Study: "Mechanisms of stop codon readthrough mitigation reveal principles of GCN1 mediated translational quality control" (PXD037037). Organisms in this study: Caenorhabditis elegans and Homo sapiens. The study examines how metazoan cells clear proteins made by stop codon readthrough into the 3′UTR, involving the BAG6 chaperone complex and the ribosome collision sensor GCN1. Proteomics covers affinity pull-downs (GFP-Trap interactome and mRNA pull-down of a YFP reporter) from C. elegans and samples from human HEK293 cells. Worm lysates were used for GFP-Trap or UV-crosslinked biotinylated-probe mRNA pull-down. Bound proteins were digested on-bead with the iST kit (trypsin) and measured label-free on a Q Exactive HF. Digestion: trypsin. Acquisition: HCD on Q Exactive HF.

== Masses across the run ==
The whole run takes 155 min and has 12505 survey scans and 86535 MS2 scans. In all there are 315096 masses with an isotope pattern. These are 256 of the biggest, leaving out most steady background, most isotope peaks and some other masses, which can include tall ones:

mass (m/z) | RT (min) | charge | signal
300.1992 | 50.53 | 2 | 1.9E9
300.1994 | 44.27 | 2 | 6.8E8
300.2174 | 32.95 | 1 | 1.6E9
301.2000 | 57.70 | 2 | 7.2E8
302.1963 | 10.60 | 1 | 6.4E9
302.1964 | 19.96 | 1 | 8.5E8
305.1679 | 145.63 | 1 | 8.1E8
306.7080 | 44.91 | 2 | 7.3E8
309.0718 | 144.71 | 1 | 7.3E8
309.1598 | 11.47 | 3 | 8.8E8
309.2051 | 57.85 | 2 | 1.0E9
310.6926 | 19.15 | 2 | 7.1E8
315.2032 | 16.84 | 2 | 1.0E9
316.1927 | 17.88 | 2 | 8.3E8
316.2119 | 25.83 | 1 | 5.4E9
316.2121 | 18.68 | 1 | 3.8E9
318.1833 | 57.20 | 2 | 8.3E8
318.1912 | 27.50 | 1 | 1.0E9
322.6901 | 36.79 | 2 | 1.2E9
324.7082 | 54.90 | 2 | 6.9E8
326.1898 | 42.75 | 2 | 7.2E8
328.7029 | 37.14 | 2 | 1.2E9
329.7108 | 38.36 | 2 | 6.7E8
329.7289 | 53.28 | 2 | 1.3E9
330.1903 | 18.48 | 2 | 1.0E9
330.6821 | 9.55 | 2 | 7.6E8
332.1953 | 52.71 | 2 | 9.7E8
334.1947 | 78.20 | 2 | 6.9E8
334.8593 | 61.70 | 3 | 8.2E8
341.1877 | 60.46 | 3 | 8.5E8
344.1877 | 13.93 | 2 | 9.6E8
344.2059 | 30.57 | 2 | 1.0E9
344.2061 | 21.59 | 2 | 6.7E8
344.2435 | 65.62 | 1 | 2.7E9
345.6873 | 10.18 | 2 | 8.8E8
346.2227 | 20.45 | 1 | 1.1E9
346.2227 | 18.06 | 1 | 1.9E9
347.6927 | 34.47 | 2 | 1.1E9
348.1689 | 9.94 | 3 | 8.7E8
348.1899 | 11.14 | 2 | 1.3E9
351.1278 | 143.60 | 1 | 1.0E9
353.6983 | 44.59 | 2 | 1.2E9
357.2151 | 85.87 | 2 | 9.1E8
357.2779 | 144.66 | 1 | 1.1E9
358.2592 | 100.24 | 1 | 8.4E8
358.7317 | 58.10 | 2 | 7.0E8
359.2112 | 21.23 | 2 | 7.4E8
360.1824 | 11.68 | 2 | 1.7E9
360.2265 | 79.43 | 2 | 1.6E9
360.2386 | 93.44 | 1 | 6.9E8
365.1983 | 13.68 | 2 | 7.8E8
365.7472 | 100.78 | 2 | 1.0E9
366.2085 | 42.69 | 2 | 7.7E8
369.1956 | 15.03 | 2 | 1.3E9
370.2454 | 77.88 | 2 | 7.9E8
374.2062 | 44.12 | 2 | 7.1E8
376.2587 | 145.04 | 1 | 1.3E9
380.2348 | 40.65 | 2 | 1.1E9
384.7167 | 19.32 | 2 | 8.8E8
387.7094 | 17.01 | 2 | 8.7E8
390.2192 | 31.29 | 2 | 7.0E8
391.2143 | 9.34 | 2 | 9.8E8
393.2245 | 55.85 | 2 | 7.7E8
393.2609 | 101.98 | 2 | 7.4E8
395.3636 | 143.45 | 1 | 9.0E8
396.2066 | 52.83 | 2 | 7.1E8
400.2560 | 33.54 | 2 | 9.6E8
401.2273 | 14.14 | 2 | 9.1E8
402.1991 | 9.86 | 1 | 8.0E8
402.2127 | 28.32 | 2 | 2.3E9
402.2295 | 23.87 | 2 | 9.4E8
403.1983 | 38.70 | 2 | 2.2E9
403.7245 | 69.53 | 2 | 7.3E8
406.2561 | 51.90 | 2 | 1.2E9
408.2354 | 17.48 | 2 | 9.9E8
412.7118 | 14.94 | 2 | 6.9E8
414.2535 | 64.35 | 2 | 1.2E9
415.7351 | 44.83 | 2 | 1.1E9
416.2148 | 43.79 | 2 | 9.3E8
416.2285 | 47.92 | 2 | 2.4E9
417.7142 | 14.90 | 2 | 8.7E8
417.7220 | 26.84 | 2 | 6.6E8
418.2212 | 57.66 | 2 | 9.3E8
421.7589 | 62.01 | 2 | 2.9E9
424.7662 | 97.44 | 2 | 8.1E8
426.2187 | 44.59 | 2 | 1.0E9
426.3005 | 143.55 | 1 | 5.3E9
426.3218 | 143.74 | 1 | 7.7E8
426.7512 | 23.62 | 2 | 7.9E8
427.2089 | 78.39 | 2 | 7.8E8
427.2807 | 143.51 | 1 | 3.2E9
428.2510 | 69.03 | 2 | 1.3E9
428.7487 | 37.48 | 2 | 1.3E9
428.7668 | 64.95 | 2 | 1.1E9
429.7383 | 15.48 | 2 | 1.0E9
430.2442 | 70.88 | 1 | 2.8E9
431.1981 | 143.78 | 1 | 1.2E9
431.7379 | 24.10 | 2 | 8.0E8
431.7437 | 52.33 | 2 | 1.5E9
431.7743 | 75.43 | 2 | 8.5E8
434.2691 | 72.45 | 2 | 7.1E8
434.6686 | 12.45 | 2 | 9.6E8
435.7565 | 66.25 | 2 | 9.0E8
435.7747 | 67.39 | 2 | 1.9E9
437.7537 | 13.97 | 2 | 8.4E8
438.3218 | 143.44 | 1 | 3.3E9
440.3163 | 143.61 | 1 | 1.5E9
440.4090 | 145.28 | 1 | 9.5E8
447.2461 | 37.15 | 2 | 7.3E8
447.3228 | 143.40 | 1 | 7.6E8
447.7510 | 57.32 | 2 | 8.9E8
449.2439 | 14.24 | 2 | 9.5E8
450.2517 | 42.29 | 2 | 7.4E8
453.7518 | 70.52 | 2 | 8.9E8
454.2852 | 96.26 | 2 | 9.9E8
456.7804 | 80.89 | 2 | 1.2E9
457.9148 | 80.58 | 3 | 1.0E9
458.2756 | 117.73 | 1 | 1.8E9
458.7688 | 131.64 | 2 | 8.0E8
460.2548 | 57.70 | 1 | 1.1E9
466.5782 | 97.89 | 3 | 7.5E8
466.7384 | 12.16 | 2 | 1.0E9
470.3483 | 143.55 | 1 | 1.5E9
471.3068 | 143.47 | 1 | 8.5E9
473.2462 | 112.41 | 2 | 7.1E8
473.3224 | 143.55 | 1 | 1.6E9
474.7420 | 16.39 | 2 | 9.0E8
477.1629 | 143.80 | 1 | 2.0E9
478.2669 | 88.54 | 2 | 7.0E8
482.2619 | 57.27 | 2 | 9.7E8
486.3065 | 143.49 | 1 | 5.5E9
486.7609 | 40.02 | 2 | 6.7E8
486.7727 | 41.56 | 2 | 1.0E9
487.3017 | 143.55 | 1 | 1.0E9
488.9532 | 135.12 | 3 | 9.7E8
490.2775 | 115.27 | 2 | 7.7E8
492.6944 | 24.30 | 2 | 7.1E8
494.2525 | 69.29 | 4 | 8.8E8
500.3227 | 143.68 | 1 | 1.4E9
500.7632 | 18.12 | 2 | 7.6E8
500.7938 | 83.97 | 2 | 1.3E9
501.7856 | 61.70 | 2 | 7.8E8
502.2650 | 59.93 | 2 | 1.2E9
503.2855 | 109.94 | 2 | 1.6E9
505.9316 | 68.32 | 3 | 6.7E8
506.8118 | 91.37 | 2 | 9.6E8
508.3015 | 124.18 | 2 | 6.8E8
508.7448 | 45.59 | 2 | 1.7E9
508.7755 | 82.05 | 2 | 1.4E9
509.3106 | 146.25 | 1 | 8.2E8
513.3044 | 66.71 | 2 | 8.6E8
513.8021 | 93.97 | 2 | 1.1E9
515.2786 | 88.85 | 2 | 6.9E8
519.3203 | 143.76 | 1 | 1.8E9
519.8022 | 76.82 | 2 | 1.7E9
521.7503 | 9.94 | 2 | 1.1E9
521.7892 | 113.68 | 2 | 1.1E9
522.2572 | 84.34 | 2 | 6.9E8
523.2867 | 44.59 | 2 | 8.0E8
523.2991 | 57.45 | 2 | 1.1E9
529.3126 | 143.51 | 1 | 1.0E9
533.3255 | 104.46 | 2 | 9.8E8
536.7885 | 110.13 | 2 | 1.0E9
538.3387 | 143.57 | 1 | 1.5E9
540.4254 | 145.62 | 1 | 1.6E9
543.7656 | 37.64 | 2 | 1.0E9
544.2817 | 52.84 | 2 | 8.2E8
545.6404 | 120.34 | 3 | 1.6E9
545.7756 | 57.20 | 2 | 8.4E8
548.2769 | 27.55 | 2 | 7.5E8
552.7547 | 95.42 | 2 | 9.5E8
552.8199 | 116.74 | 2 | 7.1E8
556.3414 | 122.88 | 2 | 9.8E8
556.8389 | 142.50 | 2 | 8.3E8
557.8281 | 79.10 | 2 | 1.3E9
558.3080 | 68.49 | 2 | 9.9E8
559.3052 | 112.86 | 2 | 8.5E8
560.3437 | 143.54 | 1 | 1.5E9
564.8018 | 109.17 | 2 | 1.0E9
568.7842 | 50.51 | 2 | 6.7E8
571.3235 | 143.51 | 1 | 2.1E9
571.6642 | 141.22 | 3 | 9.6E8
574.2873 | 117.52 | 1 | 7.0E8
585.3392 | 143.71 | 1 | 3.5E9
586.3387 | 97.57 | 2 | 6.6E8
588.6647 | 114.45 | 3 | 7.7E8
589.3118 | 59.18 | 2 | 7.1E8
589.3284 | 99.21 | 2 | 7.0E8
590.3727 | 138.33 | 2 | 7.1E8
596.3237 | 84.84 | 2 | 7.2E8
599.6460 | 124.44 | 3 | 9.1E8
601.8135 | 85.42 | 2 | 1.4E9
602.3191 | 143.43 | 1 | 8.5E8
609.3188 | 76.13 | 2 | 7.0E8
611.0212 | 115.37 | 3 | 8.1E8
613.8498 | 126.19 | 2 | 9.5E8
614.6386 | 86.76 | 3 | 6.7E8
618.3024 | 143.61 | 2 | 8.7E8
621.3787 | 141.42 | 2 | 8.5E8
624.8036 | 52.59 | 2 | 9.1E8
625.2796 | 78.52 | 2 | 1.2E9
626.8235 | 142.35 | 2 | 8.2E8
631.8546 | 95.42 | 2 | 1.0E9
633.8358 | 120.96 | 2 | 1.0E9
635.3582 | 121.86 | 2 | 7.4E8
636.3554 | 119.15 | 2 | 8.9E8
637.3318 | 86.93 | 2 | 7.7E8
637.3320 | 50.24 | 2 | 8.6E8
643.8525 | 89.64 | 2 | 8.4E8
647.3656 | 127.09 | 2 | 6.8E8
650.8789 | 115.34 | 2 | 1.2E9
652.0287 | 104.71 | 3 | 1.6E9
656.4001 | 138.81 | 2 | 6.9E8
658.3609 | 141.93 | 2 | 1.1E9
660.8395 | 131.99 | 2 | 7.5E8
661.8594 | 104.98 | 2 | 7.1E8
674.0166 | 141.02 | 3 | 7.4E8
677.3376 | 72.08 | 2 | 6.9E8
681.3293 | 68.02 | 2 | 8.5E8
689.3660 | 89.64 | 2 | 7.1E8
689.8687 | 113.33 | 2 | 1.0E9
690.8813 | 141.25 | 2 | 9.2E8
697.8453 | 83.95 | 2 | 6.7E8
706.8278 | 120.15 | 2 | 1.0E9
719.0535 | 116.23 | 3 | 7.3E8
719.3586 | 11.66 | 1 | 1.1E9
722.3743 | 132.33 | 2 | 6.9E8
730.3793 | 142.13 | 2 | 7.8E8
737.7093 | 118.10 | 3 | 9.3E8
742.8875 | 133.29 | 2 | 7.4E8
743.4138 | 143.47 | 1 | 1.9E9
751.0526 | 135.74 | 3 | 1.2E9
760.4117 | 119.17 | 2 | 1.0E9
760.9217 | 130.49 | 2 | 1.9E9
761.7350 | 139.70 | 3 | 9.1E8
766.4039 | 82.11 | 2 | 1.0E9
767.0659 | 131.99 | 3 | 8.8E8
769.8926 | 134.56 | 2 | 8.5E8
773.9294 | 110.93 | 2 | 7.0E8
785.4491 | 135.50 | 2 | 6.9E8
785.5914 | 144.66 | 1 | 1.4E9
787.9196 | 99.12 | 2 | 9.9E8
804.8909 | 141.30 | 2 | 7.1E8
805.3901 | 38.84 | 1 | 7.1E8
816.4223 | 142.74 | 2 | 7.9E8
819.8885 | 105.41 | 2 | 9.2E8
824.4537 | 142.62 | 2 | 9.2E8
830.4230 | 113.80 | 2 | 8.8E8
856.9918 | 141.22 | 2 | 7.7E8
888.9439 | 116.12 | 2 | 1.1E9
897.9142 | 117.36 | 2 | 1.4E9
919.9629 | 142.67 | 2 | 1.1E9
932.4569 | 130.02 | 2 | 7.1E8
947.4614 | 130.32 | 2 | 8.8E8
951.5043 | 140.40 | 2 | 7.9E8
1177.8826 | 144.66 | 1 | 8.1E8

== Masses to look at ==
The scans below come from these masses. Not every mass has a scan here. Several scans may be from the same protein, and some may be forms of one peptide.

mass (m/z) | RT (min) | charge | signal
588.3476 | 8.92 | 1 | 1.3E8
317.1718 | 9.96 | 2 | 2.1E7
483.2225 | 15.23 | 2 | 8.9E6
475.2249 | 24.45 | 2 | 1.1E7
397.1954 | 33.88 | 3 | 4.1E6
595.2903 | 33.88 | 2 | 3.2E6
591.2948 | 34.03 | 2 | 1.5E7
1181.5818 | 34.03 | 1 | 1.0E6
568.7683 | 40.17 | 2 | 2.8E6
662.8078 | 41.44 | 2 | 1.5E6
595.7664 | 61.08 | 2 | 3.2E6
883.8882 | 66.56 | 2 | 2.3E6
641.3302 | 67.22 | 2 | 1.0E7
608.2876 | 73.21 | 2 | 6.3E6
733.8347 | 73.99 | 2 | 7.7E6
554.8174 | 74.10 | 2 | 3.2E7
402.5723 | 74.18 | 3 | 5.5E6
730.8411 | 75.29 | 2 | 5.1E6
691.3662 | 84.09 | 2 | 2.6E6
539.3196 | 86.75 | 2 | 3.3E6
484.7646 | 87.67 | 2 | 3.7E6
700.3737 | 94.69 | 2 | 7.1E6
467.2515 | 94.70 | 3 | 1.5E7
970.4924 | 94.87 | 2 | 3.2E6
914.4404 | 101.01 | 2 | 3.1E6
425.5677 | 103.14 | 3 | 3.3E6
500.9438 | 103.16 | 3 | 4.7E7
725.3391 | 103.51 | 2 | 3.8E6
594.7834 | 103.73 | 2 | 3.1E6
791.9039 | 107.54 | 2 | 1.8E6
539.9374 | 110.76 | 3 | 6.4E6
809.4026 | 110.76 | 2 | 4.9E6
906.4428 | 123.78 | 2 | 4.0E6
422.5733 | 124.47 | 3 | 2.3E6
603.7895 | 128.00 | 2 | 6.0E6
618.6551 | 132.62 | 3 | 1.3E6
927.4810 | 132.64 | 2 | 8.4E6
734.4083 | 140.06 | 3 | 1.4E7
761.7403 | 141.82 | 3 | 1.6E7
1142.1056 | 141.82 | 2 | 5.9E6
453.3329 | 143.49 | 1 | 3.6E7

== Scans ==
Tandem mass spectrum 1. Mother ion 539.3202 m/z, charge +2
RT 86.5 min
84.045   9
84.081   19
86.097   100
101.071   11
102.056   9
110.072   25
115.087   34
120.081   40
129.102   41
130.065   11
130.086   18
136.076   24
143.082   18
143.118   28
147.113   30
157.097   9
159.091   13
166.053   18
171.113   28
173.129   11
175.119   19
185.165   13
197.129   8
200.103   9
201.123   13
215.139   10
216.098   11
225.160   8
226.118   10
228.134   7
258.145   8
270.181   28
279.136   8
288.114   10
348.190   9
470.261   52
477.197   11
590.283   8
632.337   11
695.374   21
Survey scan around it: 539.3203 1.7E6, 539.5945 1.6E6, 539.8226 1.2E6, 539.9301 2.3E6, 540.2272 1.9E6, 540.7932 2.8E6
Interpreted peaks: 147.113 -> y1 | 470.261 -> y4 | 695.374 -> y6 | 348.190 -> y6++ | 171.113 -> b2 | 270.181 -> b3 | 129.102 -> y1-H2O | 130.086 -> y1-NH3 | 258.145 -> y2-H2O | 143.118 -> a2 | 226.118 -> internal-PQ | 84.045 -> imm E-H2O | 84.081 -> imm K-NH3 | 86.097 -> imm L/I | 101.071 -> imm Q | 102.056 -> imm E
Best hit: GIVIPQPPEK, moderate

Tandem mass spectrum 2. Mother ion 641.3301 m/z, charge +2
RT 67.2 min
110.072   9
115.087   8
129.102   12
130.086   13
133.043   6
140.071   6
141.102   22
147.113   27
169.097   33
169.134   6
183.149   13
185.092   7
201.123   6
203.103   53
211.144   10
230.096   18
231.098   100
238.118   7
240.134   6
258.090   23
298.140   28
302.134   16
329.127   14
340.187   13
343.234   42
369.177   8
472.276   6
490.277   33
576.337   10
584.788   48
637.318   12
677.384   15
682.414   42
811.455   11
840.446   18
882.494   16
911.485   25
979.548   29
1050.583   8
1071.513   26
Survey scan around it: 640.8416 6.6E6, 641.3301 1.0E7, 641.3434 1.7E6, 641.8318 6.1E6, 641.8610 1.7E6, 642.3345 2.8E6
Interpreted peaks: 147.113 -> y1 | 576.337 -> y6 | 677.384 -> y7 | 840.446 -> y8 | 911.485 -> y9 | 1071.513 -> y10 | 584.788 -> y11++ | 211.144 -> b2 | 129.102 -> y1-H2O | 130.086 -> y1-NH3 | 183.149 -> a2 | 329.127 -> internal-PC[Carbamidomethyl]A | 133.043 -> imm C(cam)
Best hit: IPC[Carbamidomethyl]AYTGTTGIK, very high

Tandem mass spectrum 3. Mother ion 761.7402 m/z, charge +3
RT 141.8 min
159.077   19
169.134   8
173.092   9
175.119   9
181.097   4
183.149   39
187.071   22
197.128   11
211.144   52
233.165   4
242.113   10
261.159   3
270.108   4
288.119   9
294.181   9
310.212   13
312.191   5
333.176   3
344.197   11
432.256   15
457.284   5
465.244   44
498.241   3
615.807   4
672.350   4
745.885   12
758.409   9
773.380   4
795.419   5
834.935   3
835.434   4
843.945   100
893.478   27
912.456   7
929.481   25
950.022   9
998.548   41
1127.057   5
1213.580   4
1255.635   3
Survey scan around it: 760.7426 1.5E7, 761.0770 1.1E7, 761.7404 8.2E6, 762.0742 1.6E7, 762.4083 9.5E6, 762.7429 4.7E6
Interpreted peaks: 175.119 -> y1 | 432.256 -> y4 | 929.481 -> y8 | 465.244 -> y8++ | 615.807 -> y11++ | 672.350 -> y12++ | 745.885 -> y13++ | 795.419 -> y14++ | 843.945 -> y15++ | 893.478 -> y16++ | 950.022 -> y17++ | 998.548 -> y18++ | 187.071 -> b2 | 288.119 -> b3 | 912.456 -> y8-NH3 | 1213.580 -> y11-NH3 | 834.935 -> y15-H2O++ | 835.434 -> y15-NH3++ | 270.108 -> b3-H2O | 159.077 -> a2 | 169.134 -> internal-VP-CO | 173.092 -> internal-AT | 183.149 -> internal-PI-CO | 197.128 -> internal-VP | 211.144 -> internal-PI | 233.165 -> internal-FI-CO | 261.159 -> internal-FI | 294.181 -> internal-TPI-H2O | 310.212 -> internal-PIV | 312.191 -> internal-TPI | 344.197 -> internal-PVF | 457.284 -> internal-PVFI
Best hit: DATPIVPVFISVDPERDSVAR, very high

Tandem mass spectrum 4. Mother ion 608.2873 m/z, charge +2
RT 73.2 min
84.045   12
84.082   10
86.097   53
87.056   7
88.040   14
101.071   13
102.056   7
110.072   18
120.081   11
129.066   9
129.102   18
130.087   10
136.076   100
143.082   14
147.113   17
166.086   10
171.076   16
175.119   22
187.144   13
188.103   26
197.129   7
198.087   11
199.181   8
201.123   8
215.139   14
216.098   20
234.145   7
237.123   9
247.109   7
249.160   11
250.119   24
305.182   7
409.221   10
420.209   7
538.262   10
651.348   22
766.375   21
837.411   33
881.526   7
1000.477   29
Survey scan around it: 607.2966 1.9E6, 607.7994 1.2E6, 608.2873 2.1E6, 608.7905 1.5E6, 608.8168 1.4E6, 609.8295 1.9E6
Interpreted peaks: 175.119 -> y1 | 409.221 -> y3 | 538.262 -> y4 | 651.348 -> y5 | 766.375 -> y6 | 837.411 -> y7 | 1000.477 -> y8 | 216.098 -> b2 | 198.087 -> b2-H2O | 87.056 -> a1 | 188.103 -> a2 | 84.045 -> imm E-H2O | 86.097 -> imm L/I | 88.040 -> imm D | 102.056 -> imm E | 136.076 -> imm Y
Best hit: NTYADIEAYR, very high

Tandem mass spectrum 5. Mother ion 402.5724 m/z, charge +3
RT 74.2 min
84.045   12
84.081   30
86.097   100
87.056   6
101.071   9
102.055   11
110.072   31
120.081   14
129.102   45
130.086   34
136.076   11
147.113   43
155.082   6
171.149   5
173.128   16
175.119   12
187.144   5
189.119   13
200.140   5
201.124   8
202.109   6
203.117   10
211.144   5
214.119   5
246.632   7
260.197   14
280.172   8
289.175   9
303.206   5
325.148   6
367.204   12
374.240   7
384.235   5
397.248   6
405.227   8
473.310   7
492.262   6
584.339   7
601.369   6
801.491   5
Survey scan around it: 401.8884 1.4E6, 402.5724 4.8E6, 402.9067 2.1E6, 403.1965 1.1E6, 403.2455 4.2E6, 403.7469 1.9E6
Interpreted peaks: 147.113 -> y1 | 260.197 -> y2 | 374.240 -> y3 | 473.310 -> y4 | 601.369 -> y5 | 801.491 -> y7 | 155.082 -> b2 | 405.227 -> b4 | 203.117 -> b4++ | 492.262 -> b5 | 246.632 -> b5++ | 367.204 -> b7++ | 129.102 -> y1-H2O | 130.086 -> y1-NH3 | 584.339 -> y5-NH3 | 173.128 -> internal-SI-CO | 201.124 -> internal-SI | 214.119 -> internal-VN | 84.045 -> imm Q-NH3 | 84.081 -> imm K-NH3 | 86.097 -> imm L/I | 87.056 -> imm N | 101.071 -> imm Q | 110.072 -> imm H
Best hit: PGIHSIQVNLK, very high

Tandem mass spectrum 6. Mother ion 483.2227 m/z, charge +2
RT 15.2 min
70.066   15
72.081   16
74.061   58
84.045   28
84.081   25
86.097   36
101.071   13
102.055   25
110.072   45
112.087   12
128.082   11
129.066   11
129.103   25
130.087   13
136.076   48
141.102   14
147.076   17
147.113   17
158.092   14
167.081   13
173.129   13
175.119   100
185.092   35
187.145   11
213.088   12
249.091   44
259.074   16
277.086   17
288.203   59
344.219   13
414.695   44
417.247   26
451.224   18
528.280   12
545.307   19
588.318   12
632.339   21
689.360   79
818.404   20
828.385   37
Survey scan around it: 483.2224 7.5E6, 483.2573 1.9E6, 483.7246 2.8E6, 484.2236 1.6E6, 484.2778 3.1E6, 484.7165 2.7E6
Interpreted peaks: 175.119 -> y1 | 288.203 -> y2 | 417.247 -> y3 | 545.307 -> y4 | 632.339 -> y5 | 689.360 -> y6 | 818.404 -> y7 | 277.086 -> b2 | 158.092 -> y1-NH3 | 528.280 -> y4-NH3 | 213.088 -> b2-CH4SO | 259.074 -> b2-H2O | 249.091 -> a2 | 451.224 -> parent-CH4SO++ | 84.045 -> imm E-H2O | 86.097 -> imm L/I | 101.071 -> imm Q | 102.055 -> imm E | 112.087 -> imm R-NH3
Best hit: M[Oxidation]EGSQELR, very high

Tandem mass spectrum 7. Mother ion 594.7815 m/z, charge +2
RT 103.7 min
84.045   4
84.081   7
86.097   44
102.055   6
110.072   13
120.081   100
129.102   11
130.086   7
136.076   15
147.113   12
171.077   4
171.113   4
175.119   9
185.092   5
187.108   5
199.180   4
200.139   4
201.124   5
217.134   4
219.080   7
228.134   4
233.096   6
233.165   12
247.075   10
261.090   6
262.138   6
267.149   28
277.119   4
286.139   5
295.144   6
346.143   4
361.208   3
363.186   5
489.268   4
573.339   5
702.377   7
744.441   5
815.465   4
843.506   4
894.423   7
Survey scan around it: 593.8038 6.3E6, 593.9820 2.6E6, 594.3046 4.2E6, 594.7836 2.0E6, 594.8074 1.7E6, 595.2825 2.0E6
Interpreted peaks: 147.113 -> y1 | 262.138 -> y2 | 361.208 -> y3 | 489.268 -> y5 | 894.423 -> y8 | 295.144 -> b2 | 129.102 -> y1-H2O | 130.086 -> y1-NH3 | 267.149 -> a2 | 171.113 -> internal-AV | 228.134 -> internal-GAV | 277.119 -> internal-FE | 286.139 -> internal-AVD | 84.045 -> imm E-H2O | 84.081 -> imm K-NH3 | 102.055 -> imm E | 120.081 -> imm F
Best hit: FFFEEGAVDK, very high

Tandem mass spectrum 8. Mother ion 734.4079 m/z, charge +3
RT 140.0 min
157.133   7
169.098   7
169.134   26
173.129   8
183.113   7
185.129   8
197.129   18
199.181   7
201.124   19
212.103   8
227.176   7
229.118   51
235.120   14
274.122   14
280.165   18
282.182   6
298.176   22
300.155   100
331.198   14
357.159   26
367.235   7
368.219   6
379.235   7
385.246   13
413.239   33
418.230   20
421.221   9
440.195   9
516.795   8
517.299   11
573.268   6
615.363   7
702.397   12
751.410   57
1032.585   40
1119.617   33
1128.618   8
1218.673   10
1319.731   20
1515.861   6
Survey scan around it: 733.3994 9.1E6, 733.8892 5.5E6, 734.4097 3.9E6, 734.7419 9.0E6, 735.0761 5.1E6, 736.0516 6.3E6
Interpreted peaks: 331.198 -> y3 | 418.230 -> y4 | 517.299 -> y5 | 751.410 -> y7 | 1032.585 -> y10 | 516.795 -> y10++ | 1119.617 -> y11 | 1218.673 -> y12 | 1319.731 -> y13 | 1515.861 -> y15 | 229.118 -> b2 | 300.155 -> b3 | 413.239 -> b4 | 201.124 -> a2 | 385.246 -> a4 | 157.133 -> internal-AL-CO | 169.098 -> internal-PA | 169.134 -> internal-PV-CO | 185.129 -> internal-AL | 197.129 -> internal-PV | 199.181 -> internal-LL-CO | 227.176 -> internal-LL | 235.120 -> internal-PH | 274.122 -> internal-LC[Carbamidomethyl] | 280.165 -> internal-PVT-H2O | 282.182 -> internal-PAL | 298.176 -> internal-PVT | 357.159 -> internal-C[Carbamidomethyl]PV | 379.235 -> internal-PALP | 421.221 -> internal-PHVS | 615.363 -> internal-PALPHV
Best hit: IDALLC[Carbamidomethyl]PVTVSPALPHVSPSK, very high

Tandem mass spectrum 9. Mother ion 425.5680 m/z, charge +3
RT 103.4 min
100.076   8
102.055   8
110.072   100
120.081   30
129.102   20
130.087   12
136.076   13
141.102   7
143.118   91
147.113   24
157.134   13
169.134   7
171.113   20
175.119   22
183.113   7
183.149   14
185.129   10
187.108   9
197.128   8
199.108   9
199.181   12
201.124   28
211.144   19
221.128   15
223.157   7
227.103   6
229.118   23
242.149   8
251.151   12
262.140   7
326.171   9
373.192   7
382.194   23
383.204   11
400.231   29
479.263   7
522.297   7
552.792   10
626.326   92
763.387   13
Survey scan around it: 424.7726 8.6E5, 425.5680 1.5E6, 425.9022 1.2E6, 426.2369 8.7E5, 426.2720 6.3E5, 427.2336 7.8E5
Interpreted peaks: 175.119 -> y1 | 400.231 -> y3 | 626.326 -> y5 | 763.387 -> y6 | 382.194 -> y6++ | 552.792 -> y9++ | 171.113 -> b2 | 383.204 -> y3-NH3 | 373.192 -> y6-H2O++ | 143.118 -> a2 | 199.108 -> internal-PE-CO | 201.124 -> internal-DL-CO | 223.157 -> internal-LH-CO | 227.103 -> internal-PE | 229.118 -> internal-DL | 251.151 -> internal-LH | 479.263 -> internal-DLLH | 102.055 -> imm E | 110.072 -> imm H
Best hit: AVDLLHPEPQR, very high

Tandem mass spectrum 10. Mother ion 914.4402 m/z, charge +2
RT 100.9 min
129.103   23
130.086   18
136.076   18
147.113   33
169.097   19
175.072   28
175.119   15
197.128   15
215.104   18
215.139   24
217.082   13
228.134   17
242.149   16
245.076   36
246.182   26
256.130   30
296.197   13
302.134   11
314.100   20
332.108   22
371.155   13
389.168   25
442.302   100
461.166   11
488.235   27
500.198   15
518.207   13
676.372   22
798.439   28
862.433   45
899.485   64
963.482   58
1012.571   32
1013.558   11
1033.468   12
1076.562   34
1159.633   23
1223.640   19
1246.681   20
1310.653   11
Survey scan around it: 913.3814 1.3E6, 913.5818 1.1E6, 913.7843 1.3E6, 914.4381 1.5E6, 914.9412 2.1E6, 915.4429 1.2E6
Interpreted peaks: 147.113 -> y1 | 246.182 -> y2 | 442.302 -> y4 | 676.372 -> y6 | 862.433 -> y8 | 963.482 -> y9 | 1076.562 -> y10 | 1223.640 -> y11 | 1310.653 -> y12 | 175.072 -> b2 | 389.168 -> b4 | 518.207 -> b5 | 129.103 -> y1-H2O | 130.086 -> y1-NH3 | 798.439 -> y8-CH4SO | 899.485 -> y9-CH4SO | 1012.571 -> y10-CH4SO | 1159.633 -> y11-CH4SO | 256.130 -> b3-H2O | 371.155 -> b4-H2O | 500.198 -> b5-H2O | 197.128 -> internal-PV | 215.104 -> internal-VD | 215.139 -> internal-IT | 217.082 -> internal-ES | 245.076 -> internal-DE | 296.197 -> internal-PVV | 302.134 -> internal-SVD | 314.100 -> internal-DES-H2O | 332.108 -> internal-DES | 461.166 -> internal-ESM[Oxidation]P
Best hit: SSVDESFITGESM[Oxidation]PVVK, very high

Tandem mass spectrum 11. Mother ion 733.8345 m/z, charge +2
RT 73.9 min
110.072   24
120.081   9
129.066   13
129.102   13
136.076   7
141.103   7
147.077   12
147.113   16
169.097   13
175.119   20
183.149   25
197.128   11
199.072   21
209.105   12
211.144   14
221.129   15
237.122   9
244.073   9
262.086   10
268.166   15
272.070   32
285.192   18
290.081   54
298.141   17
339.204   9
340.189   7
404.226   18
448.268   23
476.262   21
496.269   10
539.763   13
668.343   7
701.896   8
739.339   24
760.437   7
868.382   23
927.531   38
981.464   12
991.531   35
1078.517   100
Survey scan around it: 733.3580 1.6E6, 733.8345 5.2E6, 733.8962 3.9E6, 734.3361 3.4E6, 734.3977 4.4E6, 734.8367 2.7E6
Interpreted peaks: 175.119 -> y1 | 404.226 -> y3 | 739.339 -> y6 | 868.382 -> y7 | 981.464 -> y8 | 1078.517 -> y9 | 539.763 -> y9++ | 290.081 -> b2 | 272.070 -> b2-H2O | 262.086 -> a2 | 183.149 -> internal-PL-CO | 197.128 -> internal-VP | 211.144 -> internal-PL | 340.189 -> internal-PLE | 136.076 -> imm Y
Best hit: EC[Carbamidomethyl]VPLEGYDQTR, very high
Likely also present: APVAHPPYINM[Oxidation]IK (2+, m/z 733.90): 147.113 -> y1 | 169.097 -> b2 | 268.166 -> b3 | 339.204 -> b4 | 476.262 -> b5 | 991.531 -> y8

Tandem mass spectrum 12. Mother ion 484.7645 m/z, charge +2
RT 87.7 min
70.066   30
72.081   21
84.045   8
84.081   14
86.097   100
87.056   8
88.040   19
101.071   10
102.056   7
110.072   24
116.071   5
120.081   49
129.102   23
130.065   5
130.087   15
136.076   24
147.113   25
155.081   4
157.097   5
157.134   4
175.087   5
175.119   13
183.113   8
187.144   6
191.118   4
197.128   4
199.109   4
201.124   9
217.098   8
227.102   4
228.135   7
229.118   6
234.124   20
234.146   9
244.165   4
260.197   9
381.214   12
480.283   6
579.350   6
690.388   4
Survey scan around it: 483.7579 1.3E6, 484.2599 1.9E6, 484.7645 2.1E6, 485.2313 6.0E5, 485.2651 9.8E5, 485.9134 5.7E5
Interpreted peaks: 147.113 -> y1 | 234.146 -> y2 | 381.214 -> y3 | 480.283 -> y4 | 579.350 -> y5 | 129.102 -> y1-H2O | 130.087 -> y1-NH3 | 690.388 -> y6-NH3 | 87.056 -> a1 | 234.124 -> a2 | 72.081 -> imm V | 84.045 -> imm Q-NH3 | 84.081 -> imm K-NH3 | 101.071 -> imm Q | 120.081 -> imm F
Best hit: NFQVVFSK, very high

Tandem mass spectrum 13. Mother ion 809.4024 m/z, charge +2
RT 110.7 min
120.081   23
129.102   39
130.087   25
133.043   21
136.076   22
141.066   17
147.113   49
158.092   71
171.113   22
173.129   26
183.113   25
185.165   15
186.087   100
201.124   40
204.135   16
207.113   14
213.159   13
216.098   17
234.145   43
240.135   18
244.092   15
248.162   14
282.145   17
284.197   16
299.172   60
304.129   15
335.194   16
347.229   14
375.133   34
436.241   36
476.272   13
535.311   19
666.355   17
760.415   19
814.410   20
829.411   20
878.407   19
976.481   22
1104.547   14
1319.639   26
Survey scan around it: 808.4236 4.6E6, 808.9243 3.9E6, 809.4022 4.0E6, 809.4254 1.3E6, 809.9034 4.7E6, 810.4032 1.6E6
Interpreted peaks: 147.113 -> y1 | 234.145 -> y2 | 347.229 -> y3 | 476.272 -> y4 | 375.133 -> b3 | 129.102 -> y1-H2O | 130.087 -> y1-NH3 | 120.081 -> imm F
Best hit: MDQLEQHFIELSK, high
Likely also present: NAISQQFYMVTSTK (2+, m/z 809.40): 186.087 -> b2 | 248.162 -> y2 | 299.172 -> b3 | 335.194 -> y3 | 436.241 -> y4 | 535.311 -> y5 | 829.411 -> y7 | 976.481 -> y8 | 1104.547 -> y9 | 1319.639 -> y11

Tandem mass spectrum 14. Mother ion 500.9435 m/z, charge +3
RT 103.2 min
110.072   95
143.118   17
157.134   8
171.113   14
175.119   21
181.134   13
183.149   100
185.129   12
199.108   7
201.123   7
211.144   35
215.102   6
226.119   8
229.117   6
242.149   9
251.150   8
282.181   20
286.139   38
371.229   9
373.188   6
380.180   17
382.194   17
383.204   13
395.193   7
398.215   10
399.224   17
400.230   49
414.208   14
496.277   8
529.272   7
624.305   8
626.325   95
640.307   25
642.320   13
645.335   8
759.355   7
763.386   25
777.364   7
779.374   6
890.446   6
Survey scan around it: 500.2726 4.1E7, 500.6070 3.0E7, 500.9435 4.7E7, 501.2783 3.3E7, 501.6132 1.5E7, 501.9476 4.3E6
Interpreted peaks: 175.119 -> y1 | 400.230 -> y3 | 529.272 -> y4 | 642.320 -> y5 | 779.374 -> y6 | 211.144 -> b2 | 282.181 -> b3 | 496.277 -> b5 | 383.204 -> y3-NH3 | 624.305 -> y5-H2O | 183.149 -> a2 | 143.118 -> internal-AV-CO | 157.134 -> internal-LA-CO | 171.113 -> internal-AV | 185.129 -> internal-LA | 201.123 -> internal-DL-CO | 215.102 -> internal-VD | 226.119 -> internal-PQ | 229.117 -> internal-DL | 251.150 -> internal-LH | 286.139 -> internal-AVD | 399.224 -> internal-LAVD | 110.072 -> imm H
Best hit: PLAVDLLHP[Oxidation]EPQR, very low / PLAVDLLH[Oxidation]PEPQR, very low
Same sequence; the site is what is uncertain.

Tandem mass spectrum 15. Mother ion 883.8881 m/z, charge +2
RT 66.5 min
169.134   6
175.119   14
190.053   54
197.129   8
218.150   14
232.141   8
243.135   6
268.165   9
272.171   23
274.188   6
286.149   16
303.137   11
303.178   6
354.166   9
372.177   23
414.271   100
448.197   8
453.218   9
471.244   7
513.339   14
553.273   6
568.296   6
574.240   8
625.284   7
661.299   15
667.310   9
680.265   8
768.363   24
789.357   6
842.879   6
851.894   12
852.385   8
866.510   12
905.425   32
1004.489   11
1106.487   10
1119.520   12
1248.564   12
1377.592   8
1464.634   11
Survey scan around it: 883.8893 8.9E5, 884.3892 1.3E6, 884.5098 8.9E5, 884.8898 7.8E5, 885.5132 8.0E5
Interpreted peaks: 175.119 -> y1 | 232.141 -> y2 | 303.178 -> y3 | 553.273 -> y5 | 667.310 -> y6 | 768.363 -> y7 | 905.425 -> y8 | 453.218 -> y8++ | 1004.489 -> y9 | 1119.520 -> y10 | 1248.564 -> y11 | 1377.592 -> y12 | 1464.634 -> y13 | 789.357 -> y14++ | 190.053 -> b1 | 303.137 -> b2 | 286.149 -> y3-NH3
Best hit: [Acetyl]-M[Oxidation]LSEEDVHTNSYAGR, very high

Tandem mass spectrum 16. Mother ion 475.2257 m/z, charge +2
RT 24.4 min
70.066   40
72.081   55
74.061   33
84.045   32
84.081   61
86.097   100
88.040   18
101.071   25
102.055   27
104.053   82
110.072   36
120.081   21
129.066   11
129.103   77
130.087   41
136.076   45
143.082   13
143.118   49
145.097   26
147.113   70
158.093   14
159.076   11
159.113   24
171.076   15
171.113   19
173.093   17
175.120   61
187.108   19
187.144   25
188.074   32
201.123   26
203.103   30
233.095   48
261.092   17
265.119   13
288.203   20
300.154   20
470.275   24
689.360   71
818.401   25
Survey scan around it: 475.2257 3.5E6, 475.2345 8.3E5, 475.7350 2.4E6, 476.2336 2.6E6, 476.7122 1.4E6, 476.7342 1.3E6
Compared with scan 6, this peptide measures about 15.99 Da lighter. The peaks in common include scan 6's y1, y2, y6 and y7. Moved by the same mass: that scan's b2 to 261.092.
Interpreted peaks: 175.120 -> y1 | 288.203 -> y2 | 689.360 -> y6 | 818.401 -> y7 | 261.092 -> b2 | 158.093 -> y1-NH3 | 233.095 -> a2 | 84.045 -> imm E-H2O | 86.097 -> imm L/I | 101.071 -> imm Q | 102.055 -> imm E | 104.053 -> imm M
Best hit: MEGSQELR, very high

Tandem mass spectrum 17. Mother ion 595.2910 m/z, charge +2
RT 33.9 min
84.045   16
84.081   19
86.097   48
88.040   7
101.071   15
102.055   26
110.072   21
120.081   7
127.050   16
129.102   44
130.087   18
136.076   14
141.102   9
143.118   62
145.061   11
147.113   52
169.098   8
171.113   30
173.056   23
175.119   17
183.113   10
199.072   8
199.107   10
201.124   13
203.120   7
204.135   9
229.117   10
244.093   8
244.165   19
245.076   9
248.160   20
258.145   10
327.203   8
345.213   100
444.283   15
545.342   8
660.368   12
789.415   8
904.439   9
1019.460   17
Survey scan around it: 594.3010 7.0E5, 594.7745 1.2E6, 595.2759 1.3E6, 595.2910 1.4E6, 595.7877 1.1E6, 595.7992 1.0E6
Interpreted peaks: 147.113 -> y1 | 545.342 -> y4 | 660.368 -> y5 | 789.415 -> y6 | 904.439 -> y7 | 1019.460 -> y8 | 171.113 -> b2 | 129.102 -> y1-H2O | 130.087 -> y1-NH3 | 143.118 -> a2 | 258.145 -> a3 | 84.045 -> imm E-H2O | 84.081 -> imm K-NH3 | 86.097 -> imm L/I | 88.040 -> imm D | 102.055 -> imm E
Best hit: GLDDEDIERK, very high

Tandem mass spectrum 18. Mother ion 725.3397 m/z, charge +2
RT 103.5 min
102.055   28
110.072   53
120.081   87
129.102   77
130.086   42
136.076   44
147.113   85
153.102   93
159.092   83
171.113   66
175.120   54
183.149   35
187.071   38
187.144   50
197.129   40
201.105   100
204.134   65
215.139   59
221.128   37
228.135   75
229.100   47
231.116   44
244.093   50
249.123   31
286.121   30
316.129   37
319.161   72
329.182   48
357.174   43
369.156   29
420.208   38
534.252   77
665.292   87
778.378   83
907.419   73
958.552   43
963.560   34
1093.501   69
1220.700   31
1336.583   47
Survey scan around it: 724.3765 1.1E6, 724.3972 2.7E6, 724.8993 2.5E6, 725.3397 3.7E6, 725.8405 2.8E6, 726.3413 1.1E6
Interpreted peaks: 147.113 -> y1 | 204.134 -> y2 | 319.161 -> y3 | 420.208 -> y4 | 534.252 -> y5 | 665.292 -> y6 | 778.378 -> y7 | 907.419 -> y8 | 1093.501 -> y9 | 1336.583 -> y12 | 171.113 -> b2 | 228.135 -> b3 | 357.174 -> b4 | 129.102 -> y1-H2O | 130.086 -> y1-NH3 | 153.102 -> b2-H2O | 329.182 -> a4 | 187.071 -> internal-GE | 244.093 -> internal-GGE | 316.129 -> internal-EW | 102.055 -> imm E | 159.092 -> imm W
Best hit: IGGEWELMNTDGK, very high

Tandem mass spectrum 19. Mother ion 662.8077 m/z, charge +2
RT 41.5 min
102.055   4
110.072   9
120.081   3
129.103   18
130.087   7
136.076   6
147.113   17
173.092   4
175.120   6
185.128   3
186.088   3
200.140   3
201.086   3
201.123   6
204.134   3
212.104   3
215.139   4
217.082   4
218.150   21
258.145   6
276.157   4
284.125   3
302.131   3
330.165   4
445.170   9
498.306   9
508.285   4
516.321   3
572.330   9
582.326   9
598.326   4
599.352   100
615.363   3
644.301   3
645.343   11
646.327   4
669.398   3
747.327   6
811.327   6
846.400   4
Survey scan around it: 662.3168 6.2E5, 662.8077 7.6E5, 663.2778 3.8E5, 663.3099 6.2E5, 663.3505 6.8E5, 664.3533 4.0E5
Interpreted peaks: 175.120 -> y1 | 811.327 -> y7 | 201.086 -> b2 | 302.131 -> b3 | 747.327 -> y7-CH4SO | 846.400 -> y8-CH4SO | 284.125 -> b3-H2O | 102.055 -> a1 | 173.092 -> a2
Best hit: EATLVTM[Oxidation]DSEGR, moderate / TEAENVQFEEK isolated at M+1, very low
More than one peptide fits the precursor and some of the fragments.

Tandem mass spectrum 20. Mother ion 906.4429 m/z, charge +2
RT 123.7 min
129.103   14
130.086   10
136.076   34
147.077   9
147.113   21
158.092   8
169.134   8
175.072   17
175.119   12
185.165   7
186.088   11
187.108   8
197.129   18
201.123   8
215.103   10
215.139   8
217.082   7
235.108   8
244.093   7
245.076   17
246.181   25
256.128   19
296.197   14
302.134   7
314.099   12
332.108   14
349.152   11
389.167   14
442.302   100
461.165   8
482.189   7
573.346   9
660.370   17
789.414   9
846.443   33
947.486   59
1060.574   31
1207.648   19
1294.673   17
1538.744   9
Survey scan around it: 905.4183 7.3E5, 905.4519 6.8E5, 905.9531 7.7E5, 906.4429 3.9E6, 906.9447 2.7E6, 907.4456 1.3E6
Compared with scan 10, the neutral mass is about 15.99 Da lighter. Shared peaks include that scan's b2, b4, y1, y2 and y4. Shifted by that mass: that scan's y6 to 660.370, y8 to 846.443, y9 to 947.486, y10 to 1060.574, y11 to 1207.648.
Interpreted peaks: 147.113 -> y1 | 246.181 -> y2 | 442.302 -> y4 | 573.346 -> y5 | 660.370 -> y6 | 789.414 -> y7 | 846.443 -> y8 | 947.486 -> y9 | 1060.574 -> y10 | 1207.648 -> y11 | 1294.673 -> y12 | 1538.744 -> y14 | 175.072 -> b2 | 389.167 -> b4 | 129.103 -> y1-H2O | 130.086 -> y1-NH3 | 256.128 -> b3-H2O | 147.077 -> a2 | 169.134 -> internal-PV-CO | 187.108 -> internal-SV | 197.129 -> internal-PV | 215.103 -> internal-VD | 215.139 -> internal-IT | 217.082 -> internal-ES | 235.108 -> internal-SF | 245.076 -> internal-DE | 296.197 -> internal-PVV | 302.134 -> internal-SVD | 314.099 -> internal-DES-H2O | 332.108 -> internal-DES
Best hit: SSVDESFITGESMPVVK, very high

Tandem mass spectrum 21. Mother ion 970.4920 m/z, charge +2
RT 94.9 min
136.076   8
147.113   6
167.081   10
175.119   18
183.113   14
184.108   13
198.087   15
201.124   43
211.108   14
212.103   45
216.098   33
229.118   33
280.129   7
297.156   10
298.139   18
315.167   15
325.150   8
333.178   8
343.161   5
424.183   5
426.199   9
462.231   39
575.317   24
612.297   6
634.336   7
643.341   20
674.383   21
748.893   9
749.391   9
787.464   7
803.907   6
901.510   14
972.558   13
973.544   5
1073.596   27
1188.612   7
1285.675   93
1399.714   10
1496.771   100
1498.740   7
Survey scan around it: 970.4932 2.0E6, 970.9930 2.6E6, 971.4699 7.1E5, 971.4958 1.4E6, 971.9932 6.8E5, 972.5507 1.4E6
Interpreted peaks: 175.119 -> y1 | 462.231 -> y4 | 575.317 -> y5 | 674.383 -> y6 | 787.464 -> y7 | 901.510 -> y8 | 1073.596 -> y10 | 1188.612 -> y11 | 1285.675 -> y12 | 643.341 -> y12++ | 1399.714 -> y13 | 1496.771 -> y14 | 748.893 -> y14++ | 229.118 -> b2 | 634.336 -> y12-H2O++ | 803.907 -> y15-H2O++ | 211.108 -> b2-H2O | 298.139 -> b3-H2O | 426.199 -> b4-H2O | 201.124 -> a2 | 184.108 -> internal-PN-CO | 198.087 -> internal-SQ-H2O | 212.103 -> internal-PN | 216.098 -> internal-SQ | 297.156 -> internal-VSQ-H2O | 315.167 -> internal-VSQ | 424.183 -> internal-PNPD | 612.297 -> internal-PDTANI | 749.391 -> y14++ isotope
Best hit: EVSQPNPDTANIVIGTER, very high

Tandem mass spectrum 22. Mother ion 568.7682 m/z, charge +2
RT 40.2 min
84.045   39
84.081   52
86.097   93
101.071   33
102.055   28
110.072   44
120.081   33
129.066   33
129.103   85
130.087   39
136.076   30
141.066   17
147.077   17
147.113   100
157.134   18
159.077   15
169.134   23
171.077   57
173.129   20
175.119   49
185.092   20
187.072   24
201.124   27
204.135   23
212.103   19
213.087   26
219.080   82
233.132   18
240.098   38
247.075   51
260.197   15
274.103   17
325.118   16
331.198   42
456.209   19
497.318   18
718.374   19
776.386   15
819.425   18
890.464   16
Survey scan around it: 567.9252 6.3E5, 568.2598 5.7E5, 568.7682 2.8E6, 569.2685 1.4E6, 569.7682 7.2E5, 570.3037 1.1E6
Interpreted peaks: 147.113 -> y1 | 204.135 -> y2 | 718.374 -> y7 | 819.425 -> y8 | 890.464 -> y9 | 247.075 -> b2 | 129.103 -> y1-H2O | 130.087 -> y1-NH3 | 219.080 -> a2 | 274.103 -> internal-SGE | 84.045 -> imm E-H2O | 84.081 -> imm K-NH3 | 86.097 -> imm L/I | 101.071 -> imm Q | 102.055 -> imm E
Best hit: DMATSGEQLGK, very high

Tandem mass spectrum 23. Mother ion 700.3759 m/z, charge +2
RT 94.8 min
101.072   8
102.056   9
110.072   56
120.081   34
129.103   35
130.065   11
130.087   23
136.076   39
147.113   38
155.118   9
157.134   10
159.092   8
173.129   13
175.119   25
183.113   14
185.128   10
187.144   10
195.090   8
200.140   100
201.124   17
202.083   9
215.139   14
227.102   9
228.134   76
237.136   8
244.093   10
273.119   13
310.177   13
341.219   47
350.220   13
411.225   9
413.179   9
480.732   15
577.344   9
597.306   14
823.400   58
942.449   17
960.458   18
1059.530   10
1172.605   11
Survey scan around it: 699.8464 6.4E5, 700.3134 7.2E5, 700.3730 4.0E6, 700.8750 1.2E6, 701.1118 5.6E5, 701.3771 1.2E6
Interpreted peaks: 147.113 -> y1 | 310.177 -> y2 | 411.225 -> y3 | 597.306 -> y4 | 823.400 -> y6 | 960.458 -> y7 | 480.732 -> y7++ | 1059.530 -> y8 | 1172.605 -> y9 | 228.134 -> b2 | 341.219 -> b3 | 577.344 -> b5 | 129.103 -> y1-H2O | 130.087 -> y1-NH3 | 942.449 -> y7-H2O | 200.140 -> a2 | 227.102 -> internal-PE | 237.136 -> internal-VH | 350.220 -> internal-LVH | 413.179 -> internal-PEW | 102.056 -> imm E | 110.072 -> imm H | 136.076 -> imm Y | 159.092 -> imm W
Best hit: NILVHPEWTYK, very high

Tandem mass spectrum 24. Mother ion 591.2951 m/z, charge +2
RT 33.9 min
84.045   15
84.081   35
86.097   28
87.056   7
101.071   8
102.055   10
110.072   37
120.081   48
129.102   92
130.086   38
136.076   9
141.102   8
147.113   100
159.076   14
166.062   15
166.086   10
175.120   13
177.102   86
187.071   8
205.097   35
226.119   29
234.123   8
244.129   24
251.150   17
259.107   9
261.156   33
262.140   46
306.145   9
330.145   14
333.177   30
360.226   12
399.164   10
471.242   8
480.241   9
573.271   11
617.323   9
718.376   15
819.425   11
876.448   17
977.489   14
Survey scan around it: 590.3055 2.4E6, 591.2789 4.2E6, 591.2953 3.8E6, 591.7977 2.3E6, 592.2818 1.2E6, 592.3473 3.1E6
Interpreted peaks: 147.113 -> y1 | 261.156 -> y2 | 360.226 -> y3 | 617.323 -> y5 | 718.376 -> y6 | 819.425 -> y7 | 876.448 -> y8 | 977.489 -> y9 | 205.097 -> b2 | 306.145 -> b3 | 129.102 -> y1-H2O | 130.086 -> y1-NH3 | 244.129 -> y2-NH3 | 480.241 -> y9-H2O++ | 177.102 -> a2 | 159.076 -> internal-TG | 84.045 -> imm E-H2O | 84.081 -> imm K-NH3 | 87.056 -> imm N | 101.071 -> imm Q | 102.055 -> imm E | 120.081 -> imm F
Best hit: GFTGTTEQVNK, very high

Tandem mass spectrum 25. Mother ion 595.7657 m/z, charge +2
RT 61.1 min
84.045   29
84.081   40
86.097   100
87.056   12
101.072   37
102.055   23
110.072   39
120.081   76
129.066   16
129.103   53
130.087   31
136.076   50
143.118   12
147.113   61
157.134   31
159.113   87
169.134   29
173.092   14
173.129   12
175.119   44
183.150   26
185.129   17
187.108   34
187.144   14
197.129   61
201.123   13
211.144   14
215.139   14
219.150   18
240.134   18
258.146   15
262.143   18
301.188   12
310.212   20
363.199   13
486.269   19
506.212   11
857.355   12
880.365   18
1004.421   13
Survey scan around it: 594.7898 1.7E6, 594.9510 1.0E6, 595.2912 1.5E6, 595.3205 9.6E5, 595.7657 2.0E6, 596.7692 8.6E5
Interpreted peaks: 147.113 -> y1 | 262.143 -> y2 | 506.212 -> y4 | 857.355 -> y7 | 1004.421 -> y8 | 187.108 -> b2 | 129.103 -> y1-H2O | 130.087 -> y1-NH3 | 159.113 -> a2 | 84.045 -> imm E-H2O | 84.081 -> imm K-NH3 | 102.055 -> imm E | 120.081 -> imm F | 136.076 -> imm Y
Best hit: SVFSTYDEDK, very high

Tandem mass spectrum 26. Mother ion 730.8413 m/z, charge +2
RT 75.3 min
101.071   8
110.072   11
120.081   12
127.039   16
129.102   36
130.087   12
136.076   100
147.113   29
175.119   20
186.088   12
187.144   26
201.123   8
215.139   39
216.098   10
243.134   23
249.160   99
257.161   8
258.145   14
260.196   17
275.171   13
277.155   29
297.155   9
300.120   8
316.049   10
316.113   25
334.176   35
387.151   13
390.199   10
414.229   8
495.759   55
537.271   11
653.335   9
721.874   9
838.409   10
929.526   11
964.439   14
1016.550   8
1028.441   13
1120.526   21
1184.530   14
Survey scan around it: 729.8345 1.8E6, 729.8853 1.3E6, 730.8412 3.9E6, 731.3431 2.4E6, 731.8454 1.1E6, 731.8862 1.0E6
Interpreted peaks: 147.113 -> y1 | 275.171 -> y2 | 390.199 -> y3 | 537.271 -> y4 | 1028.441 -> y8 | 1184.530 -> y10 | 277.155 -> b2 | 334.176 -> b3 | 129.102 -> y1-H2O | 130.087 -> y1-NH3 | 257.161 -> y2-H2O | 258.145 -> y2-NH3 | 964.439 -> y8-CH4SO | 1120.526 -> y10-CH4SO | 249.160 -> a2 | 216.098 -> internal-SQ | 101.071 -> imm Q | 120.081 -> imm F | 136.076 -> imm Y
Best hit: YIGVSQM[Oxidation]EFDQK, very high

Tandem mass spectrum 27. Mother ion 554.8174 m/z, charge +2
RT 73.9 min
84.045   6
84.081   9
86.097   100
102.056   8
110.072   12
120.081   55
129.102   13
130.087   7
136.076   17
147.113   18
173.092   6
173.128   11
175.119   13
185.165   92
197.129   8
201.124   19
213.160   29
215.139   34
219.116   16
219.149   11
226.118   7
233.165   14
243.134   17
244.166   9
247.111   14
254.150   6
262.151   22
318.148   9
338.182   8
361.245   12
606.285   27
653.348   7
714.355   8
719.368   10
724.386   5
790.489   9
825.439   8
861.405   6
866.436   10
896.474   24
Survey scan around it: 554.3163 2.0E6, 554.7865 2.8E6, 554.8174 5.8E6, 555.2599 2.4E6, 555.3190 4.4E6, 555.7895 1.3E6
Interpreted peaks: 147.113 -> y1 | 361.245 -> y3 | 653.348 -> y5 | 724.386 -> y6 | 825.439 -> y7 | 896.474 -> y8 | 213.160 -> b2 | 129.102 -> y1-H2O | 130.087 -> y1-NH3 | 185.165 -> a2 | 173.092 -> internal-AT | 197.129 -> internal-TL-H2O | 215.139 -> internal-TL | 84.045 -> imm E-H2O | 84.081 -> imm K-NH3 | 86.097 -> imm L/I | 102.056 -> imm E | 136.076 -> imm Y
Best hit: VIATAYETLK, very high

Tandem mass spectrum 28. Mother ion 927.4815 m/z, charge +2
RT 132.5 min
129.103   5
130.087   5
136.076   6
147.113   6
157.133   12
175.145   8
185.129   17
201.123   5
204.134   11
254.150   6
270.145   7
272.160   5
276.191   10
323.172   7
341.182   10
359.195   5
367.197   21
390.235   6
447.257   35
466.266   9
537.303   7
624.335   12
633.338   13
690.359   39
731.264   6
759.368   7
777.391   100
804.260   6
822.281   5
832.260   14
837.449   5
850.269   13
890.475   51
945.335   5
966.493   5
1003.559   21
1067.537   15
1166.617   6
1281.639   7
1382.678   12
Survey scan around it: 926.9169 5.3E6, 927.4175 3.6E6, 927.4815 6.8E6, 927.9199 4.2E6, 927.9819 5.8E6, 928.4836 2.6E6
Interpreted peaks: 147.113 -> y1 | 204.134 -> y2 | 367.197 -> y3 | 466.266 -> y4 | 537.303 -> y5 | 624.335 -> y6 | 837.449 -> y8 | 966.493 -> y9 | 1067.537 -> y10 | 1166.617 -> y11 | 1281.639 -> y12 | 1382.678 -> y13 | 185.129 -> b2 | 272.160 -> b3 | 359.195 -> b4 | 129.103 -> y1-H2O | 130.087 -> y1-NH3 | 254.150 -> b3-H2O | 341.182 -> b4-H2O | 157.133 -> a2 | 136.076 -> imm Y
Best hit: ALSSLTDVTENVSAVYGK, very high

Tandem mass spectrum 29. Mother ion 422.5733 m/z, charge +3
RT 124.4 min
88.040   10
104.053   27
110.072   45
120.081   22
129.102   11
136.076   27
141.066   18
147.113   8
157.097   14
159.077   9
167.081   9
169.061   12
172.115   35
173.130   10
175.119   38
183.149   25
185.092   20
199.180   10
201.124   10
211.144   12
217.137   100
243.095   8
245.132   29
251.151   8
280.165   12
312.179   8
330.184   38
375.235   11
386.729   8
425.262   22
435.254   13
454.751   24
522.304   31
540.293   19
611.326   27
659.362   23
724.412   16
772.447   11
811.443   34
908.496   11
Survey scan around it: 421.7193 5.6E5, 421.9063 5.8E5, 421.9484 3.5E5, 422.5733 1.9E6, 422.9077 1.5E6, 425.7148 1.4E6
Interpreted peaks: 175.119 -> y1 | 312.179 -> y2 | 425.262 -> y3 | 540.293 -> y4 | 611.326 -> y5 | 724.412 -> y6 | 811.443 -> y7 | 908.496 -> y8 | 454.751 -> y8++ | 245.132 -> b2 | 217.137 -> a2 | 157.097 -> internal-PS-CO | 167.081 -> internal-PS-H2O | 173.130 -> internal-SL-CO | 183.149 -> internal-LP-CO | 185.092 -> internal-PS | 201.124 -> internal-SL | 211.144 -> internal-LP | 251.151 -> internal-LH | 88.040 -> imm D | 104.053 -> imm M | 110.072 -> imm H
Best hit: MILPSLADLHR, very high

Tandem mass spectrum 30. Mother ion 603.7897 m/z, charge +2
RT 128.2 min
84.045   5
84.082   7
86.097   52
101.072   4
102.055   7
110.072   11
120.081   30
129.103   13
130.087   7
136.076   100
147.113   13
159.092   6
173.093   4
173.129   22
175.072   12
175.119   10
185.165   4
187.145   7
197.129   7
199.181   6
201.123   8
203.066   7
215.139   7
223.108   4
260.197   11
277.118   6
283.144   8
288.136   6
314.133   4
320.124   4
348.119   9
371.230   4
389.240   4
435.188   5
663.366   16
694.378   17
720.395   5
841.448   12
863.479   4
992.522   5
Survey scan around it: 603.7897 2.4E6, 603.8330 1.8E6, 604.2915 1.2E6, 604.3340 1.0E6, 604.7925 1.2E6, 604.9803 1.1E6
Interpreted peaks: 147.113 -> y1 | 260.197 -> y2 | 389.240 -> y3 | 694.378 -> y6 | 841.448 -> y7 | 203.066 -> b2 | 129.103 -> y1-H2O | 130.087 -> y1-NH3 | 371.230 -> y3-H2O | 348.119 -> b3-H2O | 175.072 -> a2 | 277.118 -> internal-FE | 435.188 -> internal-GTFE | 84.045 -> imm E-H2O | 84.082 -> imm K-NH3 | 86.097 -> imm L/I | 102.055 -> imm E | 120.081 -> imm F | 136.076 -> imm Y
Best hit: DSYFGTFELK, very high

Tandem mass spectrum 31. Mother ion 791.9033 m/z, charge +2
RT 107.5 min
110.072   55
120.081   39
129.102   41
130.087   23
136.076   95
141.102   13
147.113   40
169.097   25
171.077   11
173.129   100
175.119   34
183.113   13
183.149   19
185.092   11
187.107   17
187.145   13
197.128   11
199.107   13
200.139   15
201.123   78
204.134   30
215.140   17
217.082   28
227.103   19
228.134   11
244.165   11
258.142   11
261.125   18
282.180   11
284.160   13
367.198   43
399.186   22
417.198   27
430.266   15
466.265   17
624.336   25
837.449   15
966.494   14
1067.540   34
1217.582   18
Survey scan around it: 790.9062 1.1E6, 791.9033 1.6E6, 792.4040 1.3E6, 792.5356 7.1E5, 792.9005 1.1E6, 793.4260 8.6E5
Relative to scan 28, this peptide measures about 271.16 Da lighter. The peaks in common include scan 28's y1, y2, y3, y4, y6, y8, y9 and y10.
Interpreted peaks: 147.113 -> y1 | 204.134 -> y2 | 367.198 -> y3 | 466.265 -> y4 | 624.336 -> y6 | 837.449 -> y8 | 966.494 -> y9 | 1067.540 -> y10 | 201.123 -> b2 | 417.198 -> b4 | 129.102 -> y1-H2O | 130.087 -> y1-NH3 | 187.107 -> y2-NH3 | 183.113 -> b2-H2O | 284.160 -> b3-H2O | 399.186 -> b4-H2O | 173.129 -> a2 | 187.145 -> internal-LT-CO | 197.128 -> internal-LT-H2O | 215.140 -> internal-LT | 217.082 -> internal-TD | 136.076 -> imm Y
Best hit: SLTDVTENVSAVYGK, very high

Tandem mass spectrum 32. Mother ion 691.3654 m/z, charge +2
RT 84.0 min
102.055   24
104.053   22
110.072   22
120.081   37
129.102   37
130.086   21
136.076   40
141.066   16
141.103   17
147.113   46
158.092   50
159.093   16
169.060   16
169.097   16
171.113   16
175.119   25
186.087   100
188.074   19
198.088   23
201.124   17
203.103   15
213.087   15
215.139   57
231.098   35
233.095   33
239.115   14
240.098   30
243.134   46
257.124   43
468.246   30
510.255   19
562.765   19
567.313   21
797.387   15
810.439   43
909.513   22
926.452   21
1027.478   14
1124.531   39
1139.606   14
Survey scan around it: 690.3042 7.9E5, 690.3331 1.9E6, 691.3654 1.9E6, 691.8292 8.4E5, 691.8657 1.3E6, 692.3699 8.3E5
Interpreted peaks: 147.113 -> y1 | 468.246 -> y4 | 567.313 -> y5 | 810.439 -> y8 | 909.513 -> y9 | 1139.606 -> y11 | 243.134 -> b2 | 129.102 -> y1-H2O | 130.086 -> y1-NH3 | 215.139 -> a2 | 102.055 -> imm E | 136.076 -> imm Y
Best hit: LETEVSGVVGYTK, very high

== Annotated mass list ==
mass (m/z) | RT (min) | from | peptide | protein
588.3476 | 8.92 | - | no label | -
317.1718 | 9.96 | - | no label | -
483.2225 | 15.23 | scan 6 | M[Oxidation]EGSQELR | sco-1
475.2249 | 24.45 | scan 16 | MEGSQELR | sco-1
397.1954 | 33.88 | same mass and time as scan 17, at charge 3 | GLDDEDIERK | rsr-2
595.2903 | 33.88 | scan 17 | GLDDEDIERK | rsr-2
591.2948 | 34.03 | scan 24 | GFTGTTEQVNK | sco-1
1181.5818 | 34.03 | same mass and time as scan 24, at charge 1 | GFTGTTEQVNK | sco-1
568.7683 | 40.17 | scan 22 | DMATSGEQLGK | snx-1
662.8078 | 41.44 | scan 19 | EATLVTM[Oxidation]DSEGR (uncertain) | cua-1, if the peptide is right
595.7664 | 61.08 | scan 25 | SVFSTYDEDK | Y105C5B.9
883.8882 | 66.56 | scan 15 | [Acetyl]-M[Oxidation]LSEEDVHTNSYAGR | snx-1
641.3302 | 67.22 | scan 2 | IPC[Carbamidomethyl]AYTGTTGIK | faah-2
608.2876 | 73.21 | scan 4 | NTYADIEAYR | faah-2
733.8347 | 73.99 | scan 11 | EC[Carbamidomethyl]VPLEGYDQTR | faah-2
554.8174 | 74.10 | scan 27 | VIATAYETLK | dnj-2
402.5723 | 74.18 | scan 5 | PGIHSIQVNLK | cua-1
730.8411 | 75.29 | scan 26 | YIGVSQM[Oxidation]EFDQK | dnj-2
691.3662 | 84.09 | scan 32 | LETEVSGVVGYTK | snx-1
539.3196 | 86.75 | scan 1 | GIVIPQPPEK (uncertain) | snx-1, if the peptide is right
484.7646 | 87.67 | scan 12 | NFQVVFSK | snx-1
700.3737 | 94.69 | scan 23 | NILVHPEWTYK | scpl-4
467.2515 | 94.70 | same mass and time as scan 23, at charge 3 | NILVHPEWTYK | scpl-4
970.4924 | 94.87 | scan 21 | EVSQPNPDTANIVIGTER | cua-1
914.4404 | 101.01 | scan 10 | SSVDESFITGESM[Oxidation]PVVK | cua-1
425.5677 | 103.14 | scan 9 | AVDLLHPEPQR | rps-27
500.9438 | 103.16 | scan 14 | PLAVDLLHP[Oxidation]EPQR (only a guess) | rps-27, if the peptide is right
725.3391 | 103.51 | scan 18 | IGGEWELMNTDGK | sco-1
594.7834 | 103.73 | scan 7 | FFFEEGAVDK | Y105C5B.9
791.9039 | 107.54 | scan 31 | SLTDVTENVSAVYGK | snx-1
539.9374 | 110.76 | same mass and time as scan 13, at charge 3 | MDQLEQHFIELSK | snx-1
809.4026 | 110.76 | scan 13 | MDQLEQHFIELSK | snx-1
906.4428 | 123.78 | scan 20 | SSVDESFITGESMPVVK | cua-1
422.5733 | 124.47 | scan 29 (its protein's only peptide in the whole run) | MILPSLADLHR | nlp-7 (rests on one peptide)
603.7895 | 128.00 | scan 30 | DSYFGTFELK | ascc-1
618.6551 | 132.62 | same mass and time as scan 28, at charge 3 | ALSSLTDVTENVSAVYGK | snx-1
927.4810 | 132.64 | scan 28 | ALSSLTDVTENVSAVYGK | snx-1
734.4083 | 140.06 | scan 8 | IDALLC[Carbamidomethyl]PVTVSPALPHVSPSK | faah-2
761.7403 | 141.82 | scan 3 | DATPIVPVFISVDPERDSVAR | sco-1
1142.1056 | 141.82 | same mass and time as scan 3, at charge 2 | DATPIVPVFISVDPERDSVAR | sco-1
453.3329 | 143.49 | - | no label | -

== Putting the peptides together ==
- Scans 2, 4, 8 and 11: 4 peptides of fatty acid amide hydrolase (faah-2, Q17447). These scans cover residues 141-152, 242-253, 443-452 and 464-484 of its 571 residues.
- Scans 3, 6, 16, 18 and 24: 4 peptides of Thioredoxin domain-containing protein (sco-1, Q17557). These scans cover residues 137-157, 193-213 and 227-237 of its 312 residues.
- Scans 5, 10, 20 and 21: 3 peptides of P-type Cu(+) transporter (cua-1, G5EE14). These scans cover residues 73-83, 615-631 and 909-926 of its 1238 residues. Scan 19 may belong here too.
- Scans 7 and 25: 2 peptides of Phytanoyl-CoA dioxygenase domain-containing protein 1 homolog (Y105C5B.9, Q9NAM7). These scans cover residues 47-56 and 72-81 of its 288 residues.
- Scans 12, 13, 15, 22, 28, 31 and 32: 7 peptides of PX domain-containing protein (snx-1, Q9GYJ9). These scans cover residues 1-15, 112-124, 237-244, 286-296, 313-330 and 409-421 of its 472 residues. Scan 1 may belong here too.
- Scans 26 and 27: 2 peptides of DnaJ homolog dnj-2 (dnj-2, Q17433). These scans cover residues 84-93 and 266-277 of its 337 residues.